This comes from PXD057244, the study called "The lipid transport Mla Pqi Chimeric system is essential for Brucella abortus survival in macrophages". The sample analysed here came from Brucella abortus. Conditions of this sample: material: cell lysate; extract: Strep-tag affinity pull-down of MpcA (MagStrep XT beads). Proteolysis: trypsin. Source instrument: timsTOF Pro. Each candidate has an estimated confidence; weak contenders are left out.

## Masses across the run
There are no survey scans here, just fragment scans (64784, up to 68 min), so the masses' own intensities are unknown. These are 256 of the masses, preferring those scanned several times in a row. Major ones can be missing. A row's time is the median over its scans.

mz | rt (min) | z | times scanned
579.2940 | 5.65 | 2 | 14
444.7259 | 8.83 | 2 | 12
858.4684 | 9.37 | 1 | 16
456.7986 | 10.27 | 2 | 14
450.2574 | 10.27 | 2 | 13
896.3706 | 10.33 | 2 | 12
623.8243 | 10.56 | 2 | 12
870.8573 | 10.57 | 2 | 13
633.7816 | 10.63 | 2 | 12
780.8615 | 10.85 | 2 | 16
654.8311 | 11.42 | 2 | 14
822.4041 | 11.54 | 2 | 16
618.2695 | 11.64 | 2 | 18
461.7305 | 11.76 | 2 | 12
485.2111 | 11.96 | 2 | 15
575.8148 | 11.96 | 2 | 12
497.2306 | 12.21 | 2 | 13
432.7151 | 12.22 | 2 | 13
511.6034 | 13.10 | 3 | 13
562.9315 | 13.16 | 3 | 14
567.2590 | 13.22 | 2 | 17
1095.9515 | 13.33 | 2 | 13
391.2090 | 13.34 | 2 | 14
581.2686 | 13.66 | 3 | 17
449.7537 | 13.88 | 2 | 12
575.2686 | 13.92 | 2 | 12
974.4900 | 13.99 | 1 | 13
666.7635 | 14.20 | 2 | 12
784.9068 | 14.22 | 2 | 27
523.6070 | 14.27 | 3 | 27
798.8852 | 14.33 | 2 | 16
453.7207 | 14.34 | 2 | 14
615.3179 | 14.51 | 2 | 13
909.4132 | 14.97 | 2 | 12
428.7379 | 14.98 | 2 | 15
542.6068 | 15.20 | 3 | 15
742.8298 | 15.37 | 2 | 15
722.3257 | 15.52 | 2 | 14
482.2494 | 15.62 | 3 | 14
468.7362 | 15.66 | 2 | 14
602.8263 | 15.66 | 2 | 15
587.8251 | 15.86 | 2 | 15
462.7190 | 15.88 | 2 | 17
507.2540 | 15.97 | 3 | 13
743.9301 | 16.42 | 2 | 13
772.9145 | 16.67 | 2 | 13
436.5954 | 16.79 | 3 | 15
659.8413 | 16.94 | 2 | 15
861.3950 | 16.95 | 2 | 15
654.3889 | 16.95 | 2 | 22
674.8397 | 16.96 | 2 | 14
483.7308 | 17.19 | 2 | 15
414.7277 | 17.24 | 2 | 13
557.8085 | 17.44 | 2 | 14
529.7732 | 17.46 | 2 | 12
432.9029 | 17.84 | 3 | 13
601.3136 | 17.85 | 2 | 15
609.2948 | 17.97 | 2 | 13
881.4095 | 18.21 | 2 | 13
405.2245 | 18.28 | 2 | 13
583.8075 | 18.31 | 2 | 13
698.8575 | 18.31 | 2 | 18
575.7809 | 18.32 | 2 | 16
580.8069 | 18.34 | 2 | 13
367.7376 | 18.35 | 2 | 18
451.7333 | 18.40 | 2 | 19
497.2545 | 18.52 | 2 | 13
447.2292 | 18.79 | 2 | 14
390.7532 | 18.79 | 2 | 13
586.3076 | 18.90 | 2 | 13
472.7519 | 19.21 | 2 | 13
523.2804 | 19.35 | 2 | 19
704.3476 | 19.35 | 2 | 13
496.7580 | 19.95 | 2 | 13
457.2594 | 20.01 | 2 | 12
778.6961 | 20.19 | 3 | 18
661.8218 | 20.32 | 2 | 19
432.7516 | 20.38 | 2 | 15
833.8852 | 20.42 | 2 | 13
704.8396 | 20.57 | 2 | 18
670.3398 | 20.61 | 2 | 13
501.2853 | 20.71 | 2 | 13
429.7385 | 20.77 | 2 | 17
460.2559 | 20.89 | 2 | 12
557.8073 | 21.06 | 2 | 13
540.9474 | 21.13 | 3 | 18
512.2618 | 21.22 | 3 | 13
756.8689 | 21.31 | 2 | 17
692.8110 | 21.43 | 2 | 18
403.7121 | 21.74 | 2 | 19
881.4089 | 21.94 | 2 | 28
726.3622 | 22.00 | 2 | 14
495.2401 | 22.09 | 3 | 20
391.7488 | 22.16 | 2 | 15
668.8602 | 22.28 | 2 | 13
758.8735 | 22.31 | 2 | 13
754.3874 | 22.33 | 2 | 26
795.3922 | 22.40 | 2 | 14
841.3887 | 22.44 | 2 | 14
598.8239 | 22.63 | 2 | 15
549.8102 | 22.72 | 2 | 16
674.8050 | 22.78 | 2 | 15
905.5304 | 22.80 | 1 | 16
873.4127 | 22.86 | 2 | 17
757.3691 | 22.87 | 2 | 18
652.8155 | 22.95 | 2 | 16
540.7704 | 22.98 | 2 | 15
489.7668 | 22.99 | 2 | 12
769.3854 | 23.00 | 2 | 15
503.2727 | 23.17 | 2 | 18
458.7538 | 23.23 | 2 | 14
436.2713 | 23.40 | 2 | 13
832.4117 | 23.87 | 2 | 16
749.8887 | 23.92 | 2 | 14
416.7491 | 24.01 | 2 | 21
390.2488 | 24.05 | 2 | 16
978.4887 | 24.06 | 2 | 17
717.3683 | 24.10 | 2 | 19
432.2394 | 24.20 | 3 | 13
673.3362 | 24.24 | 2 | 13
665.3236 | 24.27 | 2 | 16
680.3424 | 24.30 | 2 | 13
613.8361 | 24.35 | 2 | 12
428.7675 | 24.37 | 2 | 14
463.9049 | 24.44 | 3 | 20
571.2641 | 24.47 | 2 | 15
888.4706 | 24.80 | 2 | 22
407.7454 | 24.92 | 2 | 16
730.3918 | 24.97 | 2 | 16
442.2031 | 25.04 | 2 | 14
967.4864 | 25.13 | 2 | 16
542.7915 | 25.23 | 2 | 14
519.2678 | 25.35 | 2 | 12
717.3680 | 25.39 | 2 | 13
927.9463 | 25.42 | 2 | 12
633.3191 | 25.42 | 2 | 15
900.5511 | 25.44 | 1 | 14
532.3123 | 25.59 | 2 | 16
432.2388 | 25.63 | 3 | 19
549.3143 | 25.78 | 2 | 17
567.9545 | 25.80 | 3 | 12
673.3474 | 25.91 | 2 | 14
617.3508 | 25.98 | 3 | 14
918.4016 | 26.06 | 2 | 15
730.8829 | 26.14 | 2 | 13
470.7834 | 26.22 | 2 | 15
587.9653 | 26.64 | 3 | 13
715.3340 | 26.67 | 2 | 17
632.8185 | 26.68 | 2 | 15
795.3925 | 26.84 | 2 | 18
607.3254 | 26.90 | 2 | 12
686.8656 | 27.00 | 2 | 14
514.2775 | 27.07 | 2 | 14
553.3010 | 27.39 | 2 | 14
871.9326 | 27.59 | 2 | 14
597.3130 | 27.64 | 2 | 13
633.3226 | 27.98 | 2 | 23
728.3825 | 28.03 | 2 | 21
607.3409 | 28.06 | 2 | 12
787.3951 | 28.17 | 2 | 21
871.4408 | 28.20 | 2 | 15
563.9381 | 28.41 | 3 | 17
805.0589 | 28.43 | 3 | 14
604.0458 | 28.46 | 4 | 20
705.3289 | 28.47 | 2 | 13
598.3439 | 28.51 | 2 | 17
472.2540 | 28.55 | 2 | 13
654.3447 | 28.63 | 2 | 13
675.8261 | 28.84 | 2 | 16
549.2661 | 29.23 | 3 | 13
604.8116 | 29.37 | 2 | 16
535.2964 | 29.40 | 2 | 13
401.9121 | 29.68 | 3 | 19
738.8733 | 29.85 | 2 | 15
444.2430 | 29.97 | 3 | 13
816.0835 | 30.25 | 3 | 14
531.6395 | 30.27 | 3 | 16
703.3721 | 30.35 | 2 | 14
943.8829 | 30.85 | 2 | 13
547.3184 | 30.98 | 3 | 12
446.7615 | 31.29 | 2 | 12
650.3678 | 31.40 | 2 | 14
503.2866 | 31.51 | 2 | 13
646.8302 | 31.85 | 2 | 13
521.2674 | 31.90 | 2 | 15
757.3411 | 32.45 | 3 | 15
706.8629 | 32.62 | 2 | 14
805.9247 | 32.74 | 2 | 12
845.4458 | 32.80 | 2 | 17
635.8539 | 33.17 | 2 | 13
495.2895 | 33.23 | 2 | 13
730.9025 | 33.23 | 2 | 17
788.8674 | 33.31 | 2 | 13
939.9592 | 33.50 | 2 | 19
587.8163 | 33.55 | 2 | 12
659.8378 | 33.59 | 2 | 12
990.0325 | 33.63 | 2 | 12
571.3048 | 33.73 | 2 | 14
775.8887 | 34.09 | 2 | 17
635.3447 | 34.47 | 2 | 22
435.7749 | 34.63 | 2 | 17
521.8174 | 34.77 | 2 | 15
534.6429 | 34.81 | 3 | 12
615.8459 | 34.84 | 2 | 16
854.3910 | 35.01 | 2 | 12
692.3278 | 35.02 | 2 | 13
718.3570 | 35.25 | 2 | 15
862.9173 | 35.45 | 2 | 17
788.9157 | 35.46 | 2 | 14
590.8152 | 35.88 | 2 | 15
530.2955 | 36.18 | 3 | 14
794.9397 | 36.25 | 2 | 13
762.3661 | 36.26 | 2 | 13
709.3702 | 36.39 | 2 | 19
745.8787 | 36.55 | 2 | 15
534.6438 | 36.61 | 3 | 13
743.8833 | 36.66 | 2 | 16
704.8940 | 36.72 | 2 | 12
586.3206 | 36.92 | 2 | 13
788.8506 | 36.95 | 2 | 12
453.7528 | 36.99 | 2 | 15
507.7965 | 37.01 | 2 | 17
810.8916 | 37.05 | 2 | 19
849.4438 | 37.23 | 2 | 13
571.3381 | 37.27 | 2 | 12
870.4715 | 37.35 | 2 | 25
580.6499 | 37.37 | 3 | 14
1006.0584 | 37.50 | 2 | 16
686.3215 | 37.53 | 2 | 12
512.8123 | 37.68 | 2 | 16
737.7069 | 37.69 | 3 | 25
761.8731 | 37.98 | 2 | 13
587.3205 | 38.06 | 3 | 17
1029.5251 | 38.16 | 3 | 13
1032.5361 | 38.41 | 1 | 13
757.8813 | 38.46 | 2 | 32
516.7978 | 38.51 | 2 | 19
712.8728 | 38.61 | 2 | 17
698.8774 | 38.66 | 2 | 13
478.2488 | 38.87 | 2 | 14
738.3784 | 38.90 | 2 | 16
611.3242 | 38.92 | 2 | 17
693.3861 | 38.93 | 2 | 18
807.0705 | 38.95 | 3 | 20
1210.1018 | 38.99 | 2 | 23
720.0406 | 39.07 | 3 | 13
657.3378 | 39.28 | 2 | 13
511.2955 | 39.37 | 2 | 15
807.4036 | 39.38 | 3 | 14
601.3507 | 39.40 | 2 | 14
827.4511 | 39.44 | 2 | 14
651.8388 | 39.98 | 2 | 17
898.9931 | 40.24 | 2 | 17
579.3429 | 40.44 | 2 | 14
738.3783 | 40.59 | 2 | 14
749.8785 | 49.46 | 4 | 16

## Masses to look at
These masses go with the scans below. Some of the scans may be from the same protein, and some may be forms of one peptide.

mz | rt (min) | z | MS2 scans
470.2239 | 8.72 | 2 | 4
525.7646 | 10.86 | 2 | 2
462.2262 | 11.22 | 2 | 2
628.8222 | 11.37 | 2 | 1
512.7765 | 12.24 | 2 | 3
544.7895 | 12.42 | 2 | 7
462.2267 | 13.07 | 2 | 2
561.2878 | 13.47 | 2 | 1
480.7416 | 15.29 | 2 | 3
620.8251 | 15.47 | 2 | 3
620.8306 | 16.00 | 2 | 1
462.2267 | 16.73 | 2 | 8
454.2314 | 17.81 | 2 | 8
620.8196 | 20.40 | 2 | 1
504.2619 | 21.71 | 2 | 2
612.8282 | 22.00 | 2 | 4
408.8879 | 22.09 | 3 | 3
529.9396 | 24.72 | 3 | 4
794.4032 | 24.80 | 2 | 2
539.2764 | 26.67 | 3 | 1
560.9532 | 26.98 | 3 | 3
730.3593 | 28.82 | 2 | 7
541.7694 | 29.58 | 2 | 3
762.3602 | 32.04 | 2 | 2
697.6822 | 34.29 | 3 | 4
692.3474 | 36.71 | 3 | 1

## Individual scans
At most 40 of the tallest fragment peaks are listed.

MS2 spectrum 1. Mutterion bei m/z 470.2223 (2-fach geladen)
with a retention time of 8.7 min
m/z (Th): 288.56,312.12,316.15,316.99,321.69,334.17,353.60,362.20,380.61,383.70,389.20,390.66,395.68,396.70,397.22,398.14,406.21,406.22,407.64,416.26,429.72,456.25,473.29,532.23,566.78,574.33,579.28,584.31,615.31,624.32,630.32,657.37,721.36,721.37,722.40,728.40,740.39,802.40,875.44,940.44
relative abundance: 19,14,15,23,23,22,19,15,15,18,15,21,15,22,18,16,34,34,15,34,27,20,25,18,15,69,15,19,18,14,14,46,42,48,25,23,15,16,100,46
Peaks accounted for: 416.26 is y3 +QIR | 473.29 is y4 +G | 574.33 is y5 +T | 721.37 is y6 +M[Oxidation] | 396.70 is y7²⁺ +A | 456.25 is y4-NH3 | 657.37 is y6-CH4SO | 728.40 is y7-CH4SO
Rank 1: M[Oxidation]AM[Oxidation]TGQIR (confidence 0.99)

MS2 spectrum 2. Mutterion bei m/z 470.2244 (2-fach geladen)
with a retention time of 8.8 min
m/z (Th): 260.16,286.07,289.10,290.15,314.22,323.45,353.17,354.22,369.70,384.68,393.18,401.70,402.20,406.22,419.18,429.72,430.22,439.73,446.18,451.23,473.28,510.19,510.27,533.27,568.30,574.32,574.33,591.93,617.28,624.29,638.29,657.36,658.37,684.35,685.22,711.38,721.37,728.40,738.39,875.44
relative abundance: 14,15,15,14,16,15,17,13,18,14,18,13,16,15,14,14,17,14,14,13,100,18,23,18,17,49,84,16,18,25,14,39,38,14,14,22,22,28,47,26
Same precursor as scan 1 and at about the same time. The peaks in common include scan 1's y4, y5 and y6.
Peaks accounted for: 473.28 is y4 | 574.33 is y5 +T | 721.37 is y6 +M[Oxidation] | 728.40 is y7-CH4SO
Rank 1: M[Oxidation]AM[Oxidation]TGQIR (confidence 0.90)

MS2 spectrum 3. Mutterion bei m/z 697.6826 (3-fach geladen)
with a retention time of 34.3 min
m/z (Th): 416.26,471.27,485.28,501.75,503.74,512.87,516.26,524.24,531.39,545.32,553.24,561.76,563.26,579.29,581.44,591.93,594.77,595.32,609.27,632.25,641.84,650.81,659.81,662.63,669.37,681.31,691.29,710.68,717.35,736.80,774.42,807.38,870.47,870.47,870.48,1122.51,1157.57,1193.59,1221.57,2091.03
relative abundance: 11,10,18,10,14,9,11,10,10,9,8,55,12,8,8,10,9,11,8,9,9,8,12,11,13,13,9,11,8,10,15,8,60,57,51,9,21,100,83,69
Peaks accounted for: 416.26 is y3 +IQR | 870.47 is y7 | 485.28 is y8²⁺ +V | 681.31 is b6 | 1122.51 is b10 | 561.76 is b10²⁺ | 1221.57 is b11 +V | 659.81 is b12²⁺ +P | 524.24 is b9-H2O²⁺ | 553.24 is b10-NH3²⁺ | 1157.57 is b11-CH4SO | 650.81 is b12-H2O²⁺ | 1193.59 is a11 | 2091.03 is precursor
Rank 1: YGGQM[Oxidation]KPTWGVPVEEIQR (confidence 0.90)

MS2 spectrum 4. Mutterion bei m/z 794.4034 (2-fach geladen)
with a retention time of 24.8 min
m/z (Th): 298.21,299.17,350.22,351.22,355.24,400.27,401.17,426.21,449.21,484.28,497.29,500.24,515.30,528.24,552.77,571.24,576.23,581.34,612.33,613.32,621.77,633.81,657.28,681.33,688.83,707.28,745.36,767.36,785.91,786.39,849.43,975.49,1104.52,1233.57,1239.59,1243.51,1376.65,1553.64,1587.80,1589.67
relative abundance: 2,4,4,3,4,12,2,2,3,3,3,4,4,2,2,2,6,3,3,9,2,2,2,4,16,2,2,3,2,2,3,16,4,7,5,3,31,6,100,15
Peaks accounted for: 400.27 is y3 +PRK | 515.30 is y4 +D | 975.49 is y8 | 1104.52 is y9 +E | 552.77 is y9²⁺ | 1233.57 is y10 +E | 681.33 is y11²⁺ +Q | 355.24 is b3 +ILQ | 484.28 is b4 +E | 613.32 is b5 +E | 497.29 is y4-H2O | 785.91 is precursor-NH3²⁺ | 1587.80 is precursor | 576.23 is internal PSEFD
Rank 1: ILQEEPSEFDPRK (confidence 0.99)

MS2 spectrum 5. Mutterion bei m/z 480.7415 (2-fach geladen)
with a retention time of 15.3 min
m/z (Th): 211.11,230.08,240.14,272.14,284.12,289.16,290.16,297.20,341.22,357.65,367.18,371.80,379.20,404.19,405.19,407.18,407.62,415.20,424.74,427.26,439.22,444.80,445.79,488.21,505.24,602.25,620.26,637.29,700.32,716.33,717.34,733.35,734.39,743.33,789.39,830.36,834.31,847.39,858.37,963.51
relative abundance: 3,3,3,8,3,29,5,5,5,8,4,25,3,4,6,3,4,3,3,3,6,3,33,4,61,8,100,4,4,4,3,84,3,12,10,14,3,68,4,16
Peaks accounted for: 289.16 is y2 +NR | 404.19 is y3 +D | 505.24 is y4 +T | 620.26 is y5 +D | 733.35 is y6 +I | 367.18 is y6²⁺ | 847.39 is y7 +N | 341.22 is b3 +INI | 272.14 is y2-NH3 | 488.21 is y4-NH3 | 602.25 is y5-H2O | 716.33 is y6-NH3 | 830.36 is y7-NH3 | 415.20 is y7-H2O²⁺ | 211.11 is b2-NH3 | 439.22 is b4-NH3 | 230.08 is internal DN
Rank 1: INIDTDNR (confidence 0.99)

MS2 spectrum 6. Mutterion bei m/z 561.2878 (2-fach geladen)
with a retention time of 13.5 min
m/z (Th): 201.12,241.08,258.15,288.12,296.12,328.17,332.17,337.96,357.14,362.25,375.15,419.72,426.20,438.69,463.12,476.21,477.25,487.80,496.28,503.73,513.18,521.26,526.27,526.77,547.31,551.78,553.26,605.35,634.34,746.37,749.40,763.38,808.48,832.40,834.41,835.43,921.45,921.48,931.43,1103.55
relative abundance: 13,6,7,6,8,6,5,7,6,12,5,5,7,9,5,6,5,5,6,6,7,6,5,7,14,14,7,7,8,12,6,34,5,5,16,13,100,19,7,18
Peaks accounted for: 547.31 is y5 | 634.34 is y6 +S | 763.38 is y7 +E | 921.45 is y9 +SA | 201.12 is b2 +TV | 288.12 is internal SAE | 375.15 is internal SAES
Rank 1: TVSAESGETLK (confidence 0.99)

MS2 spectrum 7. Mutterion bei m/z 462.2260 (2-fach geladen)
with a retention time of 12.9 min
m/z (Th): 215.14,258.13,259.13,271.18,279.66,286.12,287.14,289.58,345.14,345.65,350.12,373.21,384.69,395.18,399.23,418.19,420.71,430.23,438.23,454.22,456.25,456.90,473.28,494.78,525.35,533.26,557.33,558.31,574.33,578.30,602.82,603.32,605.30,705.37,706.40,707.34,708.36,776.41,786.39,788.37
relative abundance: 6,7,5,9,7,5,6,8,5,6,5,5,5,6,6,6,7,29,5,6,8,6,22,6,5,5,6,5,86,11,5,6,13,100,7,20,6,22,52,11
Compared with scan 1, the neutral mass is about 15.99 Da lighter. Shared peaks include scan 1's y4 and y5. Moved by the same mass: that scan's y6 to 705.37.
Peaks accounted for: 473.28 is y4 | 574.33 is y5 +T | 705.37 is y6 +M | 776.41 is y7 +A | 350.12 is b3 +M[Oxidation]AM | 271.18 is y2-NH3 | 399.23 is y3-NH3 | 456.25 is y4-NH3 | 286.12 is b3-CH4SO | 430.23 is precursor-CH4SO²⁺ | 287.14 is internal TGQ
Rank 1: M[Oxidation]AMTGQIR (confidence 0.99)

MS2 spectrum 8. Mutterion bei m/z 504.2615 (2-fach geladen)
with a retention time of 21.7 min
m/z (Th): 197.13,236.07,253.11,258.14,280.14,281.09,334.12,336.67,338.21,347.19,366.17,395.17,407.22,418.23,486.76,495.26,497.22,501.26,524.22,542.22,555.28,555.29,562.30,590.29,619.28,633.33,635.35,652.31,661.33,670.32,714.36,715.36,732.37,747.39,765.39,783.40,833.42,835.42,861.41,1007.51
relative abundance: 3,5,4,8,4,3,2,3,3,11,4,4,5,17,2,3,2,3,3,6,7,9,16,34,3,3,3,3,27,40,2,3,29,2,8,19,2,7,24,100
Peaks accounted for: 347.19 is y3 +AEK | 418.23 is y4 +A | 555.29 is y5 +H | 670.32 is y6 +D | 783.40 is y7 +L | 338.21 is b3 +[Gln->pyro-Glu]-QLL | 590.29 is b5 +DH | 661.33 is b6 +A | 732.37 is b7 +A | 861.41 is b8 +E | 258.14 is y2-H2O | 652.31 is y6-H2O | 765.39 is y7-H2O | 714.36 is b7-H2O | 197.13 is a2 | 562.30 is a5 | 633.33 is a6 | 833.42 is a8 | 495.26 is precursor-H2O²⁺ | 1007.51 is precursor | 280.14 is internal HAA | 366.17 is internal LDH | 395.17 is internal DHAA
Rank 1: [Gln->pyro-Glu]-QLLDHAAEK (confidence 0.99)

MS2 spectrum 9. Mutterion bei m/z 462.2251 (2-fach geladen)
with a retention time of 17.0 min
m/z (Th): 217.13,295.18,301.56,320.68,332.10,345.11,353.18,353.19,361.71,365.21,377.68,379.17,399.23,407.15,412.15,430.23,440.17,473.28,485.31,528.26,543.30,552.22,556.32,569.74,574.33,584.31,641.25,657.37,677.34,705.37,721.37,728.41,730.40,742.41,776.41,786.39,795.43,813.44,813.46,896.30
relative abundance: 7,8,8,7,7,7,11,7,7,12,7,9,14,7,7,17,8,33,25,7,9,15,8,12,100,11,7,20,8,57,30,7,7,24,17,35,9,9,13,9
Same precursor as scan 7, but 4 min later. The peaks in common include that scan's y4, y5, y6 and y7.
Peaks accounted for: 473.28 is y4 | 574.33 is y5 +T | 705.37 is y6 +M | 353.19 is y6²⁺ | 776.41 is y7 +A | 399.23 is y3-NH3 | 556.32 is y5-H2O | 332.10 is b3-H2O
Rank 1: M[Oxidation]AMTGQIR (confidence 0.98)

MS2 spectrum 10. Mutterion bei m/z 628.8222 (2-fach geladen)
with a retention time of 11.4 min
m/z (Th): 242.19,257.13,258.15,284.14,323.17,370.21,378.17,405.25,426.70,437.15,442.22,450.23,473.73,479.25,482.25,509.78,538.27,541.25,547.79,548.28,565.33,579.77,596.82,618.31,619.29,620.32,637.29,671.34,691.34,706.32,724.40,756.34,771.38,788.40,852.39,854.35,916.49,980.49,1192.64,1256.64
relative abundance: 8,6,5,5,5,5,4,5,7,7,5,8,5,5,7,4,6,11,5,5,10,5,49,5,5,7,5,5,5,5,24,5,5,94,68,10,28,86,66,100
Peaks accounted for: 378.17 is y7²⁺ | 852.39 is y8 +P | 426.70 is y8²⁺ | 980.49 is y9 +K | 405.25 is b3 +YLK | 691.34 is y7-CH4SO | 788.40 is y8-CH4SO | 916.49 is y9-CH4SO | 596.82 is precursor-CH4SO²⁺ | 1256.64 is precursor | 437.15 is internal M[Oxidation]AAM[Oxidation]
Rank 1: YLKPAM[Oxidation]AAM[Oxidation]TK (confidence 0.90)

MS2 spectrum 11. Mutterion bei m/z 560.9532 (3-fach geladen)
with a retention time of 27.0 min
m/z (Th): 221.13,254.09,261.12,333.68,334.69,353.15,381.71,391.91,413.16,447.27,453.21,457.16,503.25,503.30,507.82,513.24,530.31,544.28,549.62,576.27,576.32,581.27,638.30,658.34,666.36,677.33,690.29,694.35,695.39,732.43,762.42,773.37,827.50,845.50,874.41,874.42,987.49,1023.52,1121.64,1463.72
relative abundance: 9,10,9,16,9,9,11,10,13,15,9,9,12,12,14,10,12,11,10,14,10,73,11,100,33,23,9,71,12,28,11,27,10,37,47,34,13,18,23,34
Peaks accounted for: 658.34 is y6 | 773.37 is y7 +D | 874.42 is y8 +T | 987.49 is y9 +L | 453.21 is b4 | 581.27 is b5 +Q | 694.35 is b6 +L | 1023.52 is b9 +LTD | 1463.72 is y13-NH3 | 677.33 is b6-NH3 | 503.25 is b9-H2O²⁺ | 666.36 is a6 | 457.16 is internal DPDE
Rank 1: LSHDQLLTDPDEAVK (confidence 0.90)

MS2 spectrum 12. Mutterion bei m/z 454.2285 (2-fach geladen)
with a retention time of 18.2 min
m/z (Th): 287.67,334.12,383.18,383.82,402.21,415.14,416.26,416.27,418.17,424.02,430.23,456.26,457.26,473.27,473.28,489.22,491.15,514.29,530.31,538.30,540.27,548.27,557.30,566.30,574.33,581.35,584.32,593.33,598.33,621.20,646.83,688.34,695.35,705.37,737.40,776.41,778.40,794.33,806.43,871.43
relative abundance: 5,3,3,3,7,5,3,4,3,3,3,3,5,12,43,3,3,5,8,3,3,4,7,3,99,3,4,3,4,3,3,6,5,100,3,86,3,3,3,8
Against scan 9, the neutral mass is about 15.99 Da lighter. The peaks in common include scan 9's y4, y5, y6 and y7.
Peaks accounted for: 473.28 is y4 | 574.33 is y5 +T | 705.37 is y6 +M | 776.41 is y7 +A | 334.12 is b3 +MAM | 456.26 is y4-NH3 | 557.30 is y5-NH3 | 688.34 is y6-NH3
Rank 1: MAMTGQIR (confidence 0.99)

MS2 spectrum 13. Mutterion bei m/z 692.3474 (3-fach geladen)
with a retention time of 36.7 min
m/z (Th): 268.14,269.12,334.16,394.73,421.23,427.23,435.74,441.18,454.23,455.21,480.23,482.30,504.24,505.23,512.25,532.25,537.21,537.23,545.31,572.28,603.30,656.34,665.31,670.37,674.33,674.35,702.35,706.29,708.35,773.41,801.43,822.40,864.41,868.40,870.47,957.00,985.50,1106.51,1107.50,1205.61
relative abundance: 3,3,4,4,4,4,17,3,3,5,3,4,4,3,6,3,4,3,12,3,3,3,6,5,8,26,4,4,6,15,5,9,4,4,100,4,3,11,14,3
Against scan 3, this peptide measures about 16.01 Da lighter. The peaks in common include scan 3's y7. Moved by the same mass: that scan's b6 to 665.31, b10 to 1106.51.
Peaks accounted for: 545.31 is y4 | 674.35 is y5 +E | 773.41 is y6 +V | 870.47 is y7 +P | 435.74 is y7²⁺ | 537.21 is b5 | 665.31 is b6 +K | 1106.51 is b10 | 603.30 is b11²⁺ +V | 656.34 is y5-H2O | 427.23 is y7-NH3²⁺ | 455.21 is internal PVEE | 1107.50 is b10+i
Rank 1: YGGQMKPTWGVPVEEIQR (confidence 0.90)

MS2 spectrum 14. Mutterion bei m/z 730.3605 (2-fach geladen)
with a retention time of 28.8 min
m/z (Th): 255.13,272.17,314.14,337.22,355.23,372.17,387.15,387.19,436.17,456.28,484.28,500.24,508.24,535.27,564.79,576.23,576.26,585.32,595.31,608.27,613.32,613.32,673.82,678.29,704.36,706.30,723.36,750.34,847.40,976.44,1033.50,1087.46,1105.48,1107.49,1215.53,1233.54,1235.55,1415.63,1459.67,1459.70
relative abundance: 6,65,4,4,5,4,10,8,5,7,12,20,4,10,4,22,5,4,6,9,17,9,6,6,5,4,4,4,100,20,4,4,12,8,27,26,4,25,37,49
Compared with scan 4, this peptide measures about 128.09 Da lighter. Shared peaks include scan 4's b3, b4 and b5. Moved by the same mass: that scan's y8 to 847.40 (y7 here), y9 to 976.44 (y8 here), y10 to 1105.48 (y9 here).
Peaks accounted for: 272.17 is y2 +PR | 387.19 is y3 +D | 750.34 is y6 +SEF | 847.40 is y7 +P | 976.44 is y8 +E | 1105.48 is y9 +E | 1233.54 is y10 +Q | 673.82 is y11²⁺ +L | 355.23 is b3 +ILQ | 484.28 is b4 +E | 613.32 is b5 +E | 1087.46 is y9-H2O | 1215.53 is y10-H2O | 608.27 is y10-H2O²⁺ | 337.22 is b3-H2O | 595.31 is b5-H2O | 456.28 is a4 | 585.32 is a5 | 1459.70 is precursor | 387.15 is internal QEE | 500.24 is internal LQEE | 576.23 is internal PSEFD
Rank 1: ILQEEPSEFDPR (confidence 0.99)

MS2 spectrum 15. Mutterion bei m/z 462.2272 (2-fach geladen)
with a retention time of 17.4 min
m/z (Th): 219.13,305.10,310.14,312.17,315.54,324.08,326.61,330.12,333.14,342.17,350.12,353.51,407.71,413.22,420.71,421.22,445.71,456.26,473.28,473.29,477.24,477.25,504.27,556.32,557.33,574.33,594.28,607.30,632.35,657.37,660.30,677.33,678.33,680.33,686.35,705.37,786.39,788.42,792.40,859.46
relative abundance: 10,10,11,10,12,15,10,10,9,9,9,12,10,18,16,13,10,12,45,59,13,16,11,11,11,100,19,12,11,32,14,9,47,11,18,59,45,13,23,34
The same precursor as scan 7, but 4 min later. Recurring here: scan 7's b3, y4, y5 and y6.
Peaks accounted for: 473.29 is y4 | 574.33 is y5 +T | 705.37 is y6 +M | 350.12 is b3 +M[Oxidation]AM | 456.26 is y4-NH3 | 556.32 is y5-H2O
Rank 1: M[Oxidation]AMTGQIR (confidence 0.75); MAM[Oxidation]TGQIR (confidence 0.15)
The doubt is over which residue is modified.

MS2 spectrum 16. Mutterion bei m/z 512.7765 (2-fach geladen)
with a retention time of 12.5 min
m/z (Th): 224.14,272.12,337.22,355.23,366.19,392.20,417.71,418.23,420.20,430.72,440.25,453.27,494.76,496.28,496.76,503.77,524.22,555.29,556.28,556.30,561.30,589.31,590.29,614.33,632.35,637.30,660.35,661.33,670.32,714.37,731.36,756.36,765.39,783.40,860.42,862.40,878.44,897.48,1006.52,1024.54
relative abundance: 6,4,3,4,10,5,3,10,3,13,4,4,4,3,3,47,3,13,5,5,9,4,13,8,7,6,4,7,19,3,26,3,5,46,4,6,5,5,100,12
Relative to scan 8, this peptide measures about 17.03 Da heavier. Shared peaks include scan 8's y4, y5, y6 and y7. Moved by the same mass: scan 8's b3 to 355.23, b8 to 878.44.
Peaks accounted for: 418.23 is y4 | 555.29 is y5 +H | 670.32 is y6 +D | 783.40 is y7 +L | 392.20 is y7²⁺ | 355.23 is b3 +QLL | 878.44 is b8 | 765.39 is y7-H2O | 224.14 is b2-H2O | 337.22 is b3-H2O | 589.31 is b5-H2O | 590.29 is b5-NH3 | 660.35 is b6-H2O | 661.33 is b6-NH3 | 366.19 is b7-H2O²⁺ | 430.72 is b8-H2O²⁺ | 503.77 is precursor-H2O²⁺ | 1024.54 is precursor | 272.12 is internal AAE
Rank 1: QLLDHAAEK (confidence 0.99)

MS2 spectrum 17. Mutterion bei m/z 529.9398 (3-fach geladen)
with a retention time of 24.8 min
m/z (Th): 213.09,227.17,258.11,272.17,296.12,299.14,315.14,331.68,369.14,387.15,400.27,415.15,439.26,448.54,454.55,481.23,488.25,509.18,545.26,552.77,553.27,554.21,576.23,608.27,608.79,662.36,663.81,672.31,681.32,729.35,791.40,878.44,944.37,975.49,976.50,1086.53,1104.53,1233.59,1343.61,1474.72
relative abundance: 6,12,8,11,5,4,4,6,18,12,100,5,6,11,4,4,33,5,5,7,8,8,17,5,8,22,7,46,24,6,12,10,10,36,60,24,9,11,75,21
The same neutral mass as scan 4, in a different charge state and at about the same time. Shared peaks include that scan's y3, y8, y9, y9²⁺, y10 and y11²⁺.
Peaks accounted for: 400.27 is y3 +PRK | 662.36 is y5 +FD | 331.68 is y5²⁺ | 791.40 is y6 +E | 878.44 is y7 +S | 975.49 is y8 +P | 488.25 is y8²⁺ | 1104.53 is y9 +E | 552.77 is y9²⁺ | 1233.59 is y10 +E | 681.32 is y11²⁺ +Q | 454.55 is y11³⁺ | 1474.72 is y12 +L | 227.17 is b2 +IL | 1086.53 is y9-H2O | 608.79 is y10-NH3²⁺ | 1343.61 is y11-H2O | 672.31 is y11-H2O²⁺ | 729.35 is y12-NH3²⁺ | 369.14 is internal QEE-H2O | 387.15 is internal QEE | 576.23 is internal PSEFD | 553.27 is y9²⁺+i
Rank 1: ILQEEPSEFDPRK (confidence 0.99)

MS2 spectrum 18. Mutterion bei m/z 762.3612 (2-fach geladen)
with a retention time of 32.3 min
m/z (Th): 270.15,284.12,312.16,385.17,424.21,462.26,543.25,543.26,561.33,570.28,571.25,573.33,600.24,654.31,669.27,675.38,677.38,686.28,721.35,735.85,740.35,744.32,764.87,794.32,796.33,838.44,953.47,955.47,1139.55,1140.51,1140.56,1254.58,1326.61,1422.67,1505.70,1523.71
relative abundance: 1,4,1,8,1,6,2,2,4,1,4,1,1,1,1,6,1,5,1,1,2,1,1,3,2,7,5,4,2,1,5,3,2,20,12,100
Peaks accounted for: 462.26 is y4 | 561.33 is y5 +V | 675.38 is y6 +N | 838.44 is y7 +Y | 953.47 is y8 +D | 1139.55 is y9 +W | 570.28 is y9²⁺ | 1254.58 is y10 +D | 1422.67 is y12 +PA | 270.15 is b3 +TPA | 385.17 is b4 +D | 571.25 is b5 +W | 686.28 is b6 +D | 654.31 is y11-H2O²⁺ | 543.26 is a5 | 1523.71 is precursor | 284.12 is internal PAD
Rank 1: TPADWDYNVSVTR (confidence 0.99)

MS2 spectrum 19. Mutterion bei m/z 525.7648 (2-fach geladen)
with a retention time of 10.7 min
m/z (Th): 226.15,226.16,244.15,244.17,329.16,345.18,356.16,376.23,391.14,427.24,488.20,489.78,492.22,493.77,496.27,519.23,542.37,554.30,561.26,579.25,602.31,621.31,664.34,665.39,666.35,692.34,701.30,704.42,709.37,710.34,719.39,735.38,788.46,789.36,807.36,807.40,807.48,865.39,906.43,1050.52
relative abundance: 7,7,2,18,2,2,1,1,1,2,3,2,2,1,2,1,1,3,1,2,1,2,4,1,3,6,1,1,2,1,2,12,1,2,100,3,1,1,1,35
Peaks accounted for: 244.17 is y2 +PK | 492.22 is b4 | 579.25 is b5 +S | 692.34 is b6 +L | 807.36 is b7 +D | 789.36 is b7-H2O | 664.34 is a6 | 1050.52 is precursor
Rank 1: YRDGSLDPK (confidence 0.99)

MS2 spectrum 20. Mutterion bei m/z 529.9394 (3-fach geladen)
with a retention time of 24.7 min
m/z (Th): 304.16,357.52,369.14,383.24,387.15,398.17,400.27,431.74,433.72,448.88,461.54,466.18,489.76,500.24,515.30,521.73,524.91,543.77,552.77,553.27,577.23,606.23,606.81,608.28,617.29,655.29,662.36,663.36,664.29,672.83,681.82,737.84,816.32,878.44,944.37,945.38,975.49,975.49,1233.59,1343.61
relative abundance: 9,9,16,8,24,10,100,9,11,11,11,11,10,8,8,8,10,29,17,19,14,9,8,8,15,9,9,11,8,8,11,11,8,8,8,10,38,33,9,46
The same precursor as scan 17 and at about the same time. The peaks in common include that scan's y3, y5, y7, y8, y9²⁺ and y10.
Peaks accounted for: 400.27 is y3 +PRK | 515.30 is y4 +D | 662.36 is y5 +F | 878.44 is y7 +SE | 975.49 is y8 +P | 552.77 is y9²⁺ +E | 1233.59 is y10 +E | 617.29 is y10²⁺ | 383.24 is y3-NH3 | 543.77 is y9-H2O²⁺ | 608.28 is y10-H2O²⁺ | 1343.61 is y11-H2O | 369.14 is internal QEE-H2O | 387.15 is internal QEE | 500.24 is internal LQEE | 553.27 is y9²⁺+i
Rank 1: ILQEEPSEFDPRK (confidence 0.99)

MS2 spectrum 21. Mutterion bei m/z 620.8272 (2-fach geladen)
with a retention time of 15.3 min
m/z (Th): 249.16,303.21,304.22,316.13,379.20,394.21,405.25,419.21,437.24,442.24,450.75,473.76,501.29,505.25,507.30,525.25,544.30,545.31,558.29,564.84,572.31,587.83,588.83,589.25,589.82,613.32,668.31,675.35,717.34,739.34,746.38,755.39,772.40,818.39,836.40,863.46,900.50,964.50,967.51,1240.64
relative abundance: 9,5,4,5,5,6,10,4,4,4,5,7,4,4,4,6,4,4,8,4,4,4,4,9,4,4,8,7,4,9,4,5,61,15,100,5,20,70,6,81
Against scan 10, this peptide measures about 15.99 Da lighter. The peaks in common include scan 10's b3. Moved by the same mass: scan 10's y8 to 836.40, y9 to 964.50.
Peaks accounted for: 379.20 is y3 +MTK | 668.31 is y6 +M[Oxidation]AA | 739.34 is y7 +A | 836.40 is y8 +P | 964.50 is y9 +K | 405.25 is b3 +YLK | 675.35 is y7-CH4SO | 772.40 is y8-CH4SO | 818.39 is y8-H2O | 900.50 is y9-CH4SO | 249.16 is a2 | 588.83 is precursor-CH4SO²⁺ | 1240.64 is precursor | 316.13 is internal PAM[Oxidation] | 589.25 is internal PAM[Oxidation]AAM
Rank 1: YLKPAM[Oxidation]AAMTK (confidence 0.90); YLKPAMAAM[Oxidation]TK (confidence 0.10)
The doubt is over which residue is modified.

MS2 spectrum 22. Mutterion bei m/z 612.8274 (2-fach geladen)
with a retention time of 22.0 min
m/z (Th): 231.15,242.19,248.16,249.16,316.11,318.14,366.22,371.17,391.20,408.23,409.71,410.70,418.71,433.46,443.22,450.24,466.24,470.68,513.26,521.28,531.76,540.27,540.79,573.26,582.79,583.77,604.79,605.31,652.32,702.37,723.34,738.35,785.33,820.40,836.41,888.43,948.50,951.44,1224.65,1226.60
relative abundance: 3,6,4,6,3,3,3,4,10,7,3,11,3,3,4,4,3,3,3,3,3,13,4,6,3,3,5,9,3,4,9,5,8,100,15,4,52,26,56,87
Compared with scan 21, the neutral mass is about 16.00 Da lighter. Shifted by that mass: that scan's y6 to 652.32, y7 to 723.34, y8 to 820.40, y9 to 948.50.
Peaks accounted for: 248.16 is y2 +TK | 450.24 is y4 +AM | 521.28 is y5 +A | 652.32 is y6 +M | 723.34 is y7 +A | 820.40 is y8 +P | 410.70 is y8²⁺ | 948.50 is y9 +K | 466.24 is y9-NH3²⁺ | 249.16 is a2 | 1224.65 is precursor | 371.17 is internal PAMA | 573.26 is internal PAMAAM
Rank 1: YLKPAMAAMTK (confidence 0.99)
Likely interfering peptide: FKDLGEENFK/2 at m/z 613.80, with 391.20 is b3 | 408.23 is y3 | 836.41 is y7 | 951.44 is y8

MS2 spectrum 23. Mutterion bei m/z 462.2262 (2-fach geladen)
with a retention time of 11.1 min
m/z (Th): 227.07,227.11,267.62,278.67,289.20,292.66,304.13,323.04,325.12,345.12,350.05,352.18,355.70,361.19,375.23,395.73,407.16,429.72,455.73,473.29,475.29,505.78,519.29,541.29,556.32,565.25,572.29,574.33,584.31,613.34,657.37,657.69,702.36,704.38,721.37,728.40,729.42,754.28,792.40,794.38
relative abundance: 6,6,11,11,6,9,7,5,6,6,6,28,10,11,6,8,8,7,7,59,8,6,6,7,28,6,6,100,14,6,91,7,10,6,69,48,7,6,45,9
Against scan 1, the neutral mass is about 15.99 Da lighter. Shared peaks include scan 1's y4, y5 and y6.
Peaks accounted for: 473.29 is y4 | 574.33 is y5 +T | 721.37 is y6 +M[Oxidation] | 361.19 is y6²⁺ | 792.40 is y7 +A | 556.32 is y5-H2O | 278.67 is y5-H2O²⁺ | 657.37 is y6-CH4SO | 352.18 is y6-H2O²⁺
Rank 1: MAM[Oxidation]TGQIR (confidence 0.99)

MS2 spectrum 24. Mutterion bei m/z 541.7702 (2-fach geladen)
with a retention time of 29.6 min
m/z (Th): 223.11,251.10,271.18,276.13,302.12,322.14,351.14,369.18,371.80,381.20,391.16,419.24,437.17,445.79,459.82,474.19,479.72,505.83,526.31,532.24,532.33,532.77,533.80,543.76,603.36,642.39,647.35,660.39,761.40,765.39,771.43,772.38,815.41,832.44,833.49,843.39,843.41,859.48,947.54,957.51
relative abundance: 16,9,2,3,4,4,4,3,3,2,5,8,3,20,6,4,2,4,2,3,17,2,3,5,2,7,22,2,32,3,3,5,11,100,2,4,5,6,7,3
Peaks accounted for: 419.24 is y3 +MLR | 532.33 is y4 +I | 647.35 is y5 +D | 761.40 is y6 +N | 381.20 is y6²⁺ | 832.44 is y7 +A | 251.10 is b2 +SY | 322.14 is b3 +A | 271.18 is y2-NH3 | 815.41 is y7-NH3 | 223.11 is a2 | 532.77 is precursor-H2O²⁺
Rank 1: SYANDIMLR (confidence 0.99)

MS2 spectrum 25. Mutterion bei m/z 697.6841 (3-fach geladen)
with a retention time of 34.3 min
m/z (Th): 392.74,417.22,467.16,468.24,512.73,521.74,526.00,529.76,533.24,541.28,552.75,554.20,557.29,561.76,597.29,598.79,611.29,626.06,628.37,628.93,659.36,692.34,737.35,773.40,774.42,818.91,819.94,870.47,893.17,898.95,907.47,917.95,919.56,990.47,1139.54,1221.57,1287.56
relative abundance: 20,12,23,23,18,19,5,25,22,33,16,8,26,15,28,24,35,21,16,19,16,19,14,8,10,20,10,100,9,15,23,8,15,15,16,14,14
Same precursor as scan 3 and at about the same time. Shared peaks include that scan's b10²⁺, b11 and y7.
Peaks accounted for: 773.40 is y6 | 870.47 is y7 +P | 907.47 is y15²⁺ | 533.24 is b9²⁺ | 561.76 is b10²⁺ +G | 1221.57 is b11 +V | 611.29 is b11²⁺ | 898.95 is y15-NH3²⁺ | 552.75 is b10-H2O²⁺
Rank 1: YGGQM[Oxidation]KPTWGVPVEEIQR (confidence 0.90)

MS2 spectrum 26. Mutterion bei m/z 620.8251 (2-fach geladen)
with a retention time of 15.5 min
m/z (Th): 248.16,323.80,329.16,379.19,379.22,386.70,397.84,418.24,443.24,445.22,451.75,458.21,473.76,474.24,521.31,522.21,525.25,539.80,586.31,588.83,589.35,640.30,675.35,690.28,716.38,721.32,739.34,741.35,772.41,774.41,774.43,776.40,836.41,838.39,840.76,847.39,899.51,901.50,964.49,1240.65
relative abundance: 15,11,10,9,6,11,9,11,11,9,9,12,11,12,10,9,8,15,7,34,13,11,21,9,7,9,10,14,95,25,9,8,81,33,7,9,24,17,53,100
The same precursor as scan 21 and at about the same time. The peaks in common include that scan's y3, y7, y8 and y9.
Peaks accounted for: 248.16 is y2 +TK | 379.19 is y3 +M | 739.34 is y7 | 836.41 is y8 +P | 964.49 is y9 +K | 675.35 is y7-CH4SO | 721.32 is y7-H2O | 474.24 is y9-NH3²⁺
Rank 1: YLKPAM[Oxidation]AAMTK (confidence 0.85); YLKPAMAAM[Oxidation]TK (confidence 0.15)
The doubt is over which residue is modified.

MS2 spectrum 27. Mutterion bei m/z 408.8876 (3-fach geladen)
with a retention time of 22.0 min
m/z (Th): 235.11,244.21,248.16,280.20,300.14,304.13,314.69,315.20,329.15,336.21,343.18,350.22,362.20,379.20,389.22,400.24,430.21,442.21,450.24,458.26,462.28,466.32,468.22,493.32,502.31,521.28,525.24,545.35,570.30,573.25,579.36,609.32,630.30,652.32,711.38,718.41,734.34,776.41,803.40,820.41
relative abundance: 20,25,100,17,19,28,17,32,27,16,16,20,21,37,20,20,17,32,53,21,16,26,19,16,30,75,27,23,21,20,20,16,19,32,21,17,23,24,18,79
The same neutral mass as scan 22, at another charge and at about the same time. Shared peaks include scan 22's y2, y4, y5, y6 and y8.
Peaks accounted for: 248.16 is y2 +TK | 379.20 is y3 +M | 450.24 is y4 +A | 521.28 is y5 +A | 652.32 is y6 +M | 820.41 is y8 +PA | 502.31 is b4 | 300.14 is internal PAM | 442.21 is internal PAMAA | 573.25 is internal PAMAAM
Rank 1: YLKPAMAAMTK (confidence 0.99)

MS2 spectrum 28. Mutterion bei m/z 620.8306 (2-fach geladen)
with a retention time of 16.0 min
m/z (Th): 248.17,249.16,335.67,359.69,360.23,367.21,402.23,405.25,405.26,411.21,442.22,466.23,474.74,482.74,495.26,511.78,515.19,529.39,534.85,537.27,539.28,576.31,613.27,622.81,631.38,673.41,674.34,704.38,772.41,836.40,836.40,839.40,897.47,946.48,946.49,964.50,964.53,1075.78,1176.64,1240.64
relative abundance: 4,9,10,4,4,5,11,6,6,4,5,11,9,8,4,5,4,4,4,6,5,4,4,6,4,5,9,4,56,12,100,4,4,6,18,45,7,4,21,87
Same precursor as scan 21. A modification may sit on another residue here, which would move the fragments between the two sites. Shared peaks include scan 21's b3, y8 and y9.
Peaks accounted for: 466.23 is y4 | 537.27 is y5 +A | 836.40 is y8 +PAM | 964.50 is y9 +K | 405.25 is b3 +YLK | 704.38 is b6 +PAM | 772.41 is y8-CH4SO | 946.49 is y9-H2O | 249.16 is a2 | 1240.64 is precursor
Rank 1: YLKPAMAAM[Oxidation]TK (confidence 0.90)

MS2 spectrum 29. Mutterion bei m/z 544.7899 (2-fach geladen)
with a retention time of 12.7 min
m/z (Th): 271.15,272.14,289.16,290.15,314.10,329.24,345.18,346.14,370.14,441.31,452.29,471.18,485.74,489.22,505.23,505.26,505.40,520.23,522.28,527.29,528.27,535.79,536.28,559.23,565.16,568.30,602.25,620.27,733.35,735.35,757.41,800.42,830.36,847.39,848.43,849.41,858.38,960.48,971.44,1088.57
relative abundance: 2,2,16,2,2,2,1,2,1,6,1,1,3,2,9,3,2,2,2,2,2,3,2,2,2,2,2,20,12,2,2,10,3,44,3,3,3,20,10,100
Compared with scan 5, the neutral mass is about 128.10 Da heavier. Recurring here: that scan's y2, y4, y5, y6 and y7.
Peaks accounted for: 289.16 is y2 +NR | 505.23 is y4 +TD | 620.27 is y5 +D | 733.35 is y6 +I | 847.39 is y7 +N | 960.48 is y8 +I | 800.42 is b7 | 271.15 is y2-H2O | 272.14 is y2-NH3 | 602.25 is y5-H2O | 830.36 is y7-NH3 | 452.29 is b4-NH3 | 535.79 is precursor-H2O²⁺ | 536.28 is precursor-NH3²⁺ | 1088.57 is precursor
Rank 1: KINIDTDNR (confidence 0.99)

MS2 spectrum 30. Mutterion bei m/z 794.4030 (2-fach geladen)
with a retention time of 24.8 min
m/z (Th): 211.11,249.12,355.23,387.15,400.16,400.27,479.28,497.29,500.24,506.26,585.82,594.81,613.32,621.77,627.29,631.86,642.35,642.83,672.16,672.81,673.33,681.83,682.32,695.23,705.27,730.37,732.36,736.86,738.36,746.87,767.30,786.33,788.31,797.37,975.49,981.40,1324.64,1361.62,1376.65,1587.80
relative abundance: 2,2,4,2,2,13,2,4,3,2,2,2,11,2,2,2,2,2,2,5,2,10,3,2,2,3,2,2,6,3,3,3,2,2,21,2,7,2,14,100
The same precursor as scan 4 and at about the same time. Recurring here: that scan's b3, b5, y3 and y8.
Peaks accounted for: 400.27 is y3 +PRK | 975.49 is y8 | 1361.62 is y11 +QEE | 355.23 is b3 +ILQ | 613.32 is b5 +EE | 497.29 is y4-H2O | 672.81 is y11-NH3²⁺ | 1587.80 is precursor | 387.15 is internal QEE
Rank 1: ILQEEPSEFDPRK (confidence 0.90)

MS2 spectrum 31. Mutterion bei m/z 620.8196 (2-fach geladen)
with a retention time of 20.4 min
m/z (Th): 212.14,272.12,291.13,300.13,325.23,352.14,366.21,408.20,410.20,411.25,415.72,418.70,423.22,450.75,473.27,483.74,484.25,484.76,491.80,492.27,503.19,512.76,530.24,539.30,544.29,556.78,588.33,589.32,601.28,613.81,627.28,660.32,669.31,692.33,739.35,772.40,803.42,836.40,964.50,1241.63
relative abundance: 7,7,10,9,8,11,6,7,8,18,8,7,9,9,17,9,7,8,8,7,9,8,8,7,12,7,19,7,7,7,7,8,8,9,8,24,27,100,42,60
Peaks accounted for: 739.35 is y7 | 836.40 is y8 +P | 418.70 is y8²⁺ | 964.50 is y9 +K | 539.30 is y10²⁺ +L | 473.27 is y5-CH4SO | 410.20 is y8-NH3²⁺
Rank 1: YLKPAMAAM[Oxidation]TK (confidence 0.45); YLKPAM[Oxidation]AAMTK (confidence 0.45)
The doubt is over which residue is modified.

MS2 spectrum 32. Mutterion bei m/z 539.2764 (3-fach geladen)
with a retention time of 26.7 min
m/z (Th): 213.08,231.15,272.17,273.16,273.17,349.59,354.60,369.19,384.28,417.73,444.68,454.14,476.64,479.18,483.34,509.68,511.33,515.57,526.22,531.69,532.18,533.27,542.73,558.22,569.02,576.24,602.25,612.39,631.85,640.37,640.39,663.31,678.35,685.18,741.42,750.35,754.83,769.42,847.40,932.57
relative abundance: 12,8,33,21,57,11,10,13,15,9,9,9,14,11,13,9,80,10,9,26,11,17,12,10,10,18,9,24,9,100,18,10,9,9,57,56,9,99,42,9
Relative to scan 14, the neutral mass is about 156.10 Da heavier. Shared peaks include that scan's y2, y6 and y7. Moved by the same mass: scan 14's b3 to 511.33 (b4 here), b4 to 640.37 (b5 here), b5 to 769.42 (b6 here).
Peaks accounted for: 272.17 is y2 +PR | 663.31 is y5 +EFD | 750.35 is y6 +S | 847.40 is y7 +P | 511.33 is b4 | 640.37 is b5 +E | 769.42 is b6 +E | 369.19 is y3-H2O | 741.42 is a6 | 533.27 is precursor-H2O³⁺ | 479.18 is internal SEFD
Rank 1: RILQEEPSEFDPR (confidence 0.99)

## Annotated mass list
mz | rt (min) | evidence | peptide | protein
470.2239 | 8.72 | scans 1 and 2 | M[Oxidation]AM[Oxidation]TGQIR | fbaA
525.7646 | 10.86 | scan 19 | YRDGSLDPK | fbaA
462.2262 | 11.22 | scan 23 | MAM[Oxidation]TGQIR | fbaA
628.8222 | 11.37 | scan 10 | YLKPAM[Oxidation]AAM[Oxidation]TK | fbaA
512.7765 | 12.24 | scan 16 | QLLDHAAEK | fbaA
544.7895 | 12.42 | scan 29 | KINIDTDNR | fbaA
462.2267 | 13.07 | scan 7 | M[Oxidation]AMTGQIR | fbaA
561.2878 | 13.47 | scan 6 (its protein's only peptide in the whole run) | TVSAESGETLK | ABC transporter, ATP-binding/permease protein (Q57ES5) (rests on one peptide)
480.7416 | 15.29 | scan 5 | INIDTDNR | fbaA
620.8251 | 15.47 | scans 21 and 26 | YLKPAM[Oxidation]AAMTK (site uncertain) | fbaA
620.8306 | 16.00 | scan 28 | YLKPAMAAM[Oxidation]TK | fbaA
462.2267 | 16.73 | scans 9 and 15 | M[Oxidation]AMTGQIR | fbaA
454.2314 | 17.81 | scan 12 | MAMTGQIR | fbaA
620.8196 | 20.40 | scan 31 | YLKPAMAAM[Oxidation]TK (site uncertain) | fbaA
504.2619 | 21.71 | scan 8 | [Gln->pyro-Glu]-QLLDHAAEK | fbaA
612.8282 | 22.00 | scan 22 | YLKPAMAAMTK | fbaA
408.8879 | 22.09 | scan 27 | YLKPAMAAMTK | fbaA
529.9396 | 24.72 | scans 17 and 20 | ILQEEPSEFDPRK | fbaA
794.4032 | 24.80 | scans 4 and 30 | ILQEEPSEFDPRK | fbaA
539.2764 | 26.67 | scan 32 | RILQEEPSEFDPR | fbaA
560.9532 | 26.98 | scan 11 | LSHDQLLTDPDEAVK | fbaA
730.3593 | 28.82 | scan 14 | ILQEEPSEFDPR | fbaA
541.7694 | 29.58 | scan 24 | SYANDIMLR | fbaA
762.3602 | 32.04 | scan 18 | TPADWDYNVSVTR | fbaA
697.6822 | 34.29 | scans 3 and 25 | YGGQM[Oxidation]KPTWGVPVEEIQR | fbaA
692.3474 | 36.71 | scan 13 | YGGQMKPTWGVPVEEIQR | fbaA

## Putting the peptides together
- Scans 1, 2, 3, 4, 5, 7, 8, 9, 10, 11, 12, 13, 14, 15, 16, 17, 18, 19, 20, 21, 22, 23, 24, 25, 26, 27, 28, 29, 30, 31 and 32: 13 peptides of Fructose-1,6-bisphosphate aldolase (fbaA, Q578Z2). These scans cover residues 8-16, 55-63, 114-126, 166-180, 248-265, 273-314 and 344-352 of its 354 residues.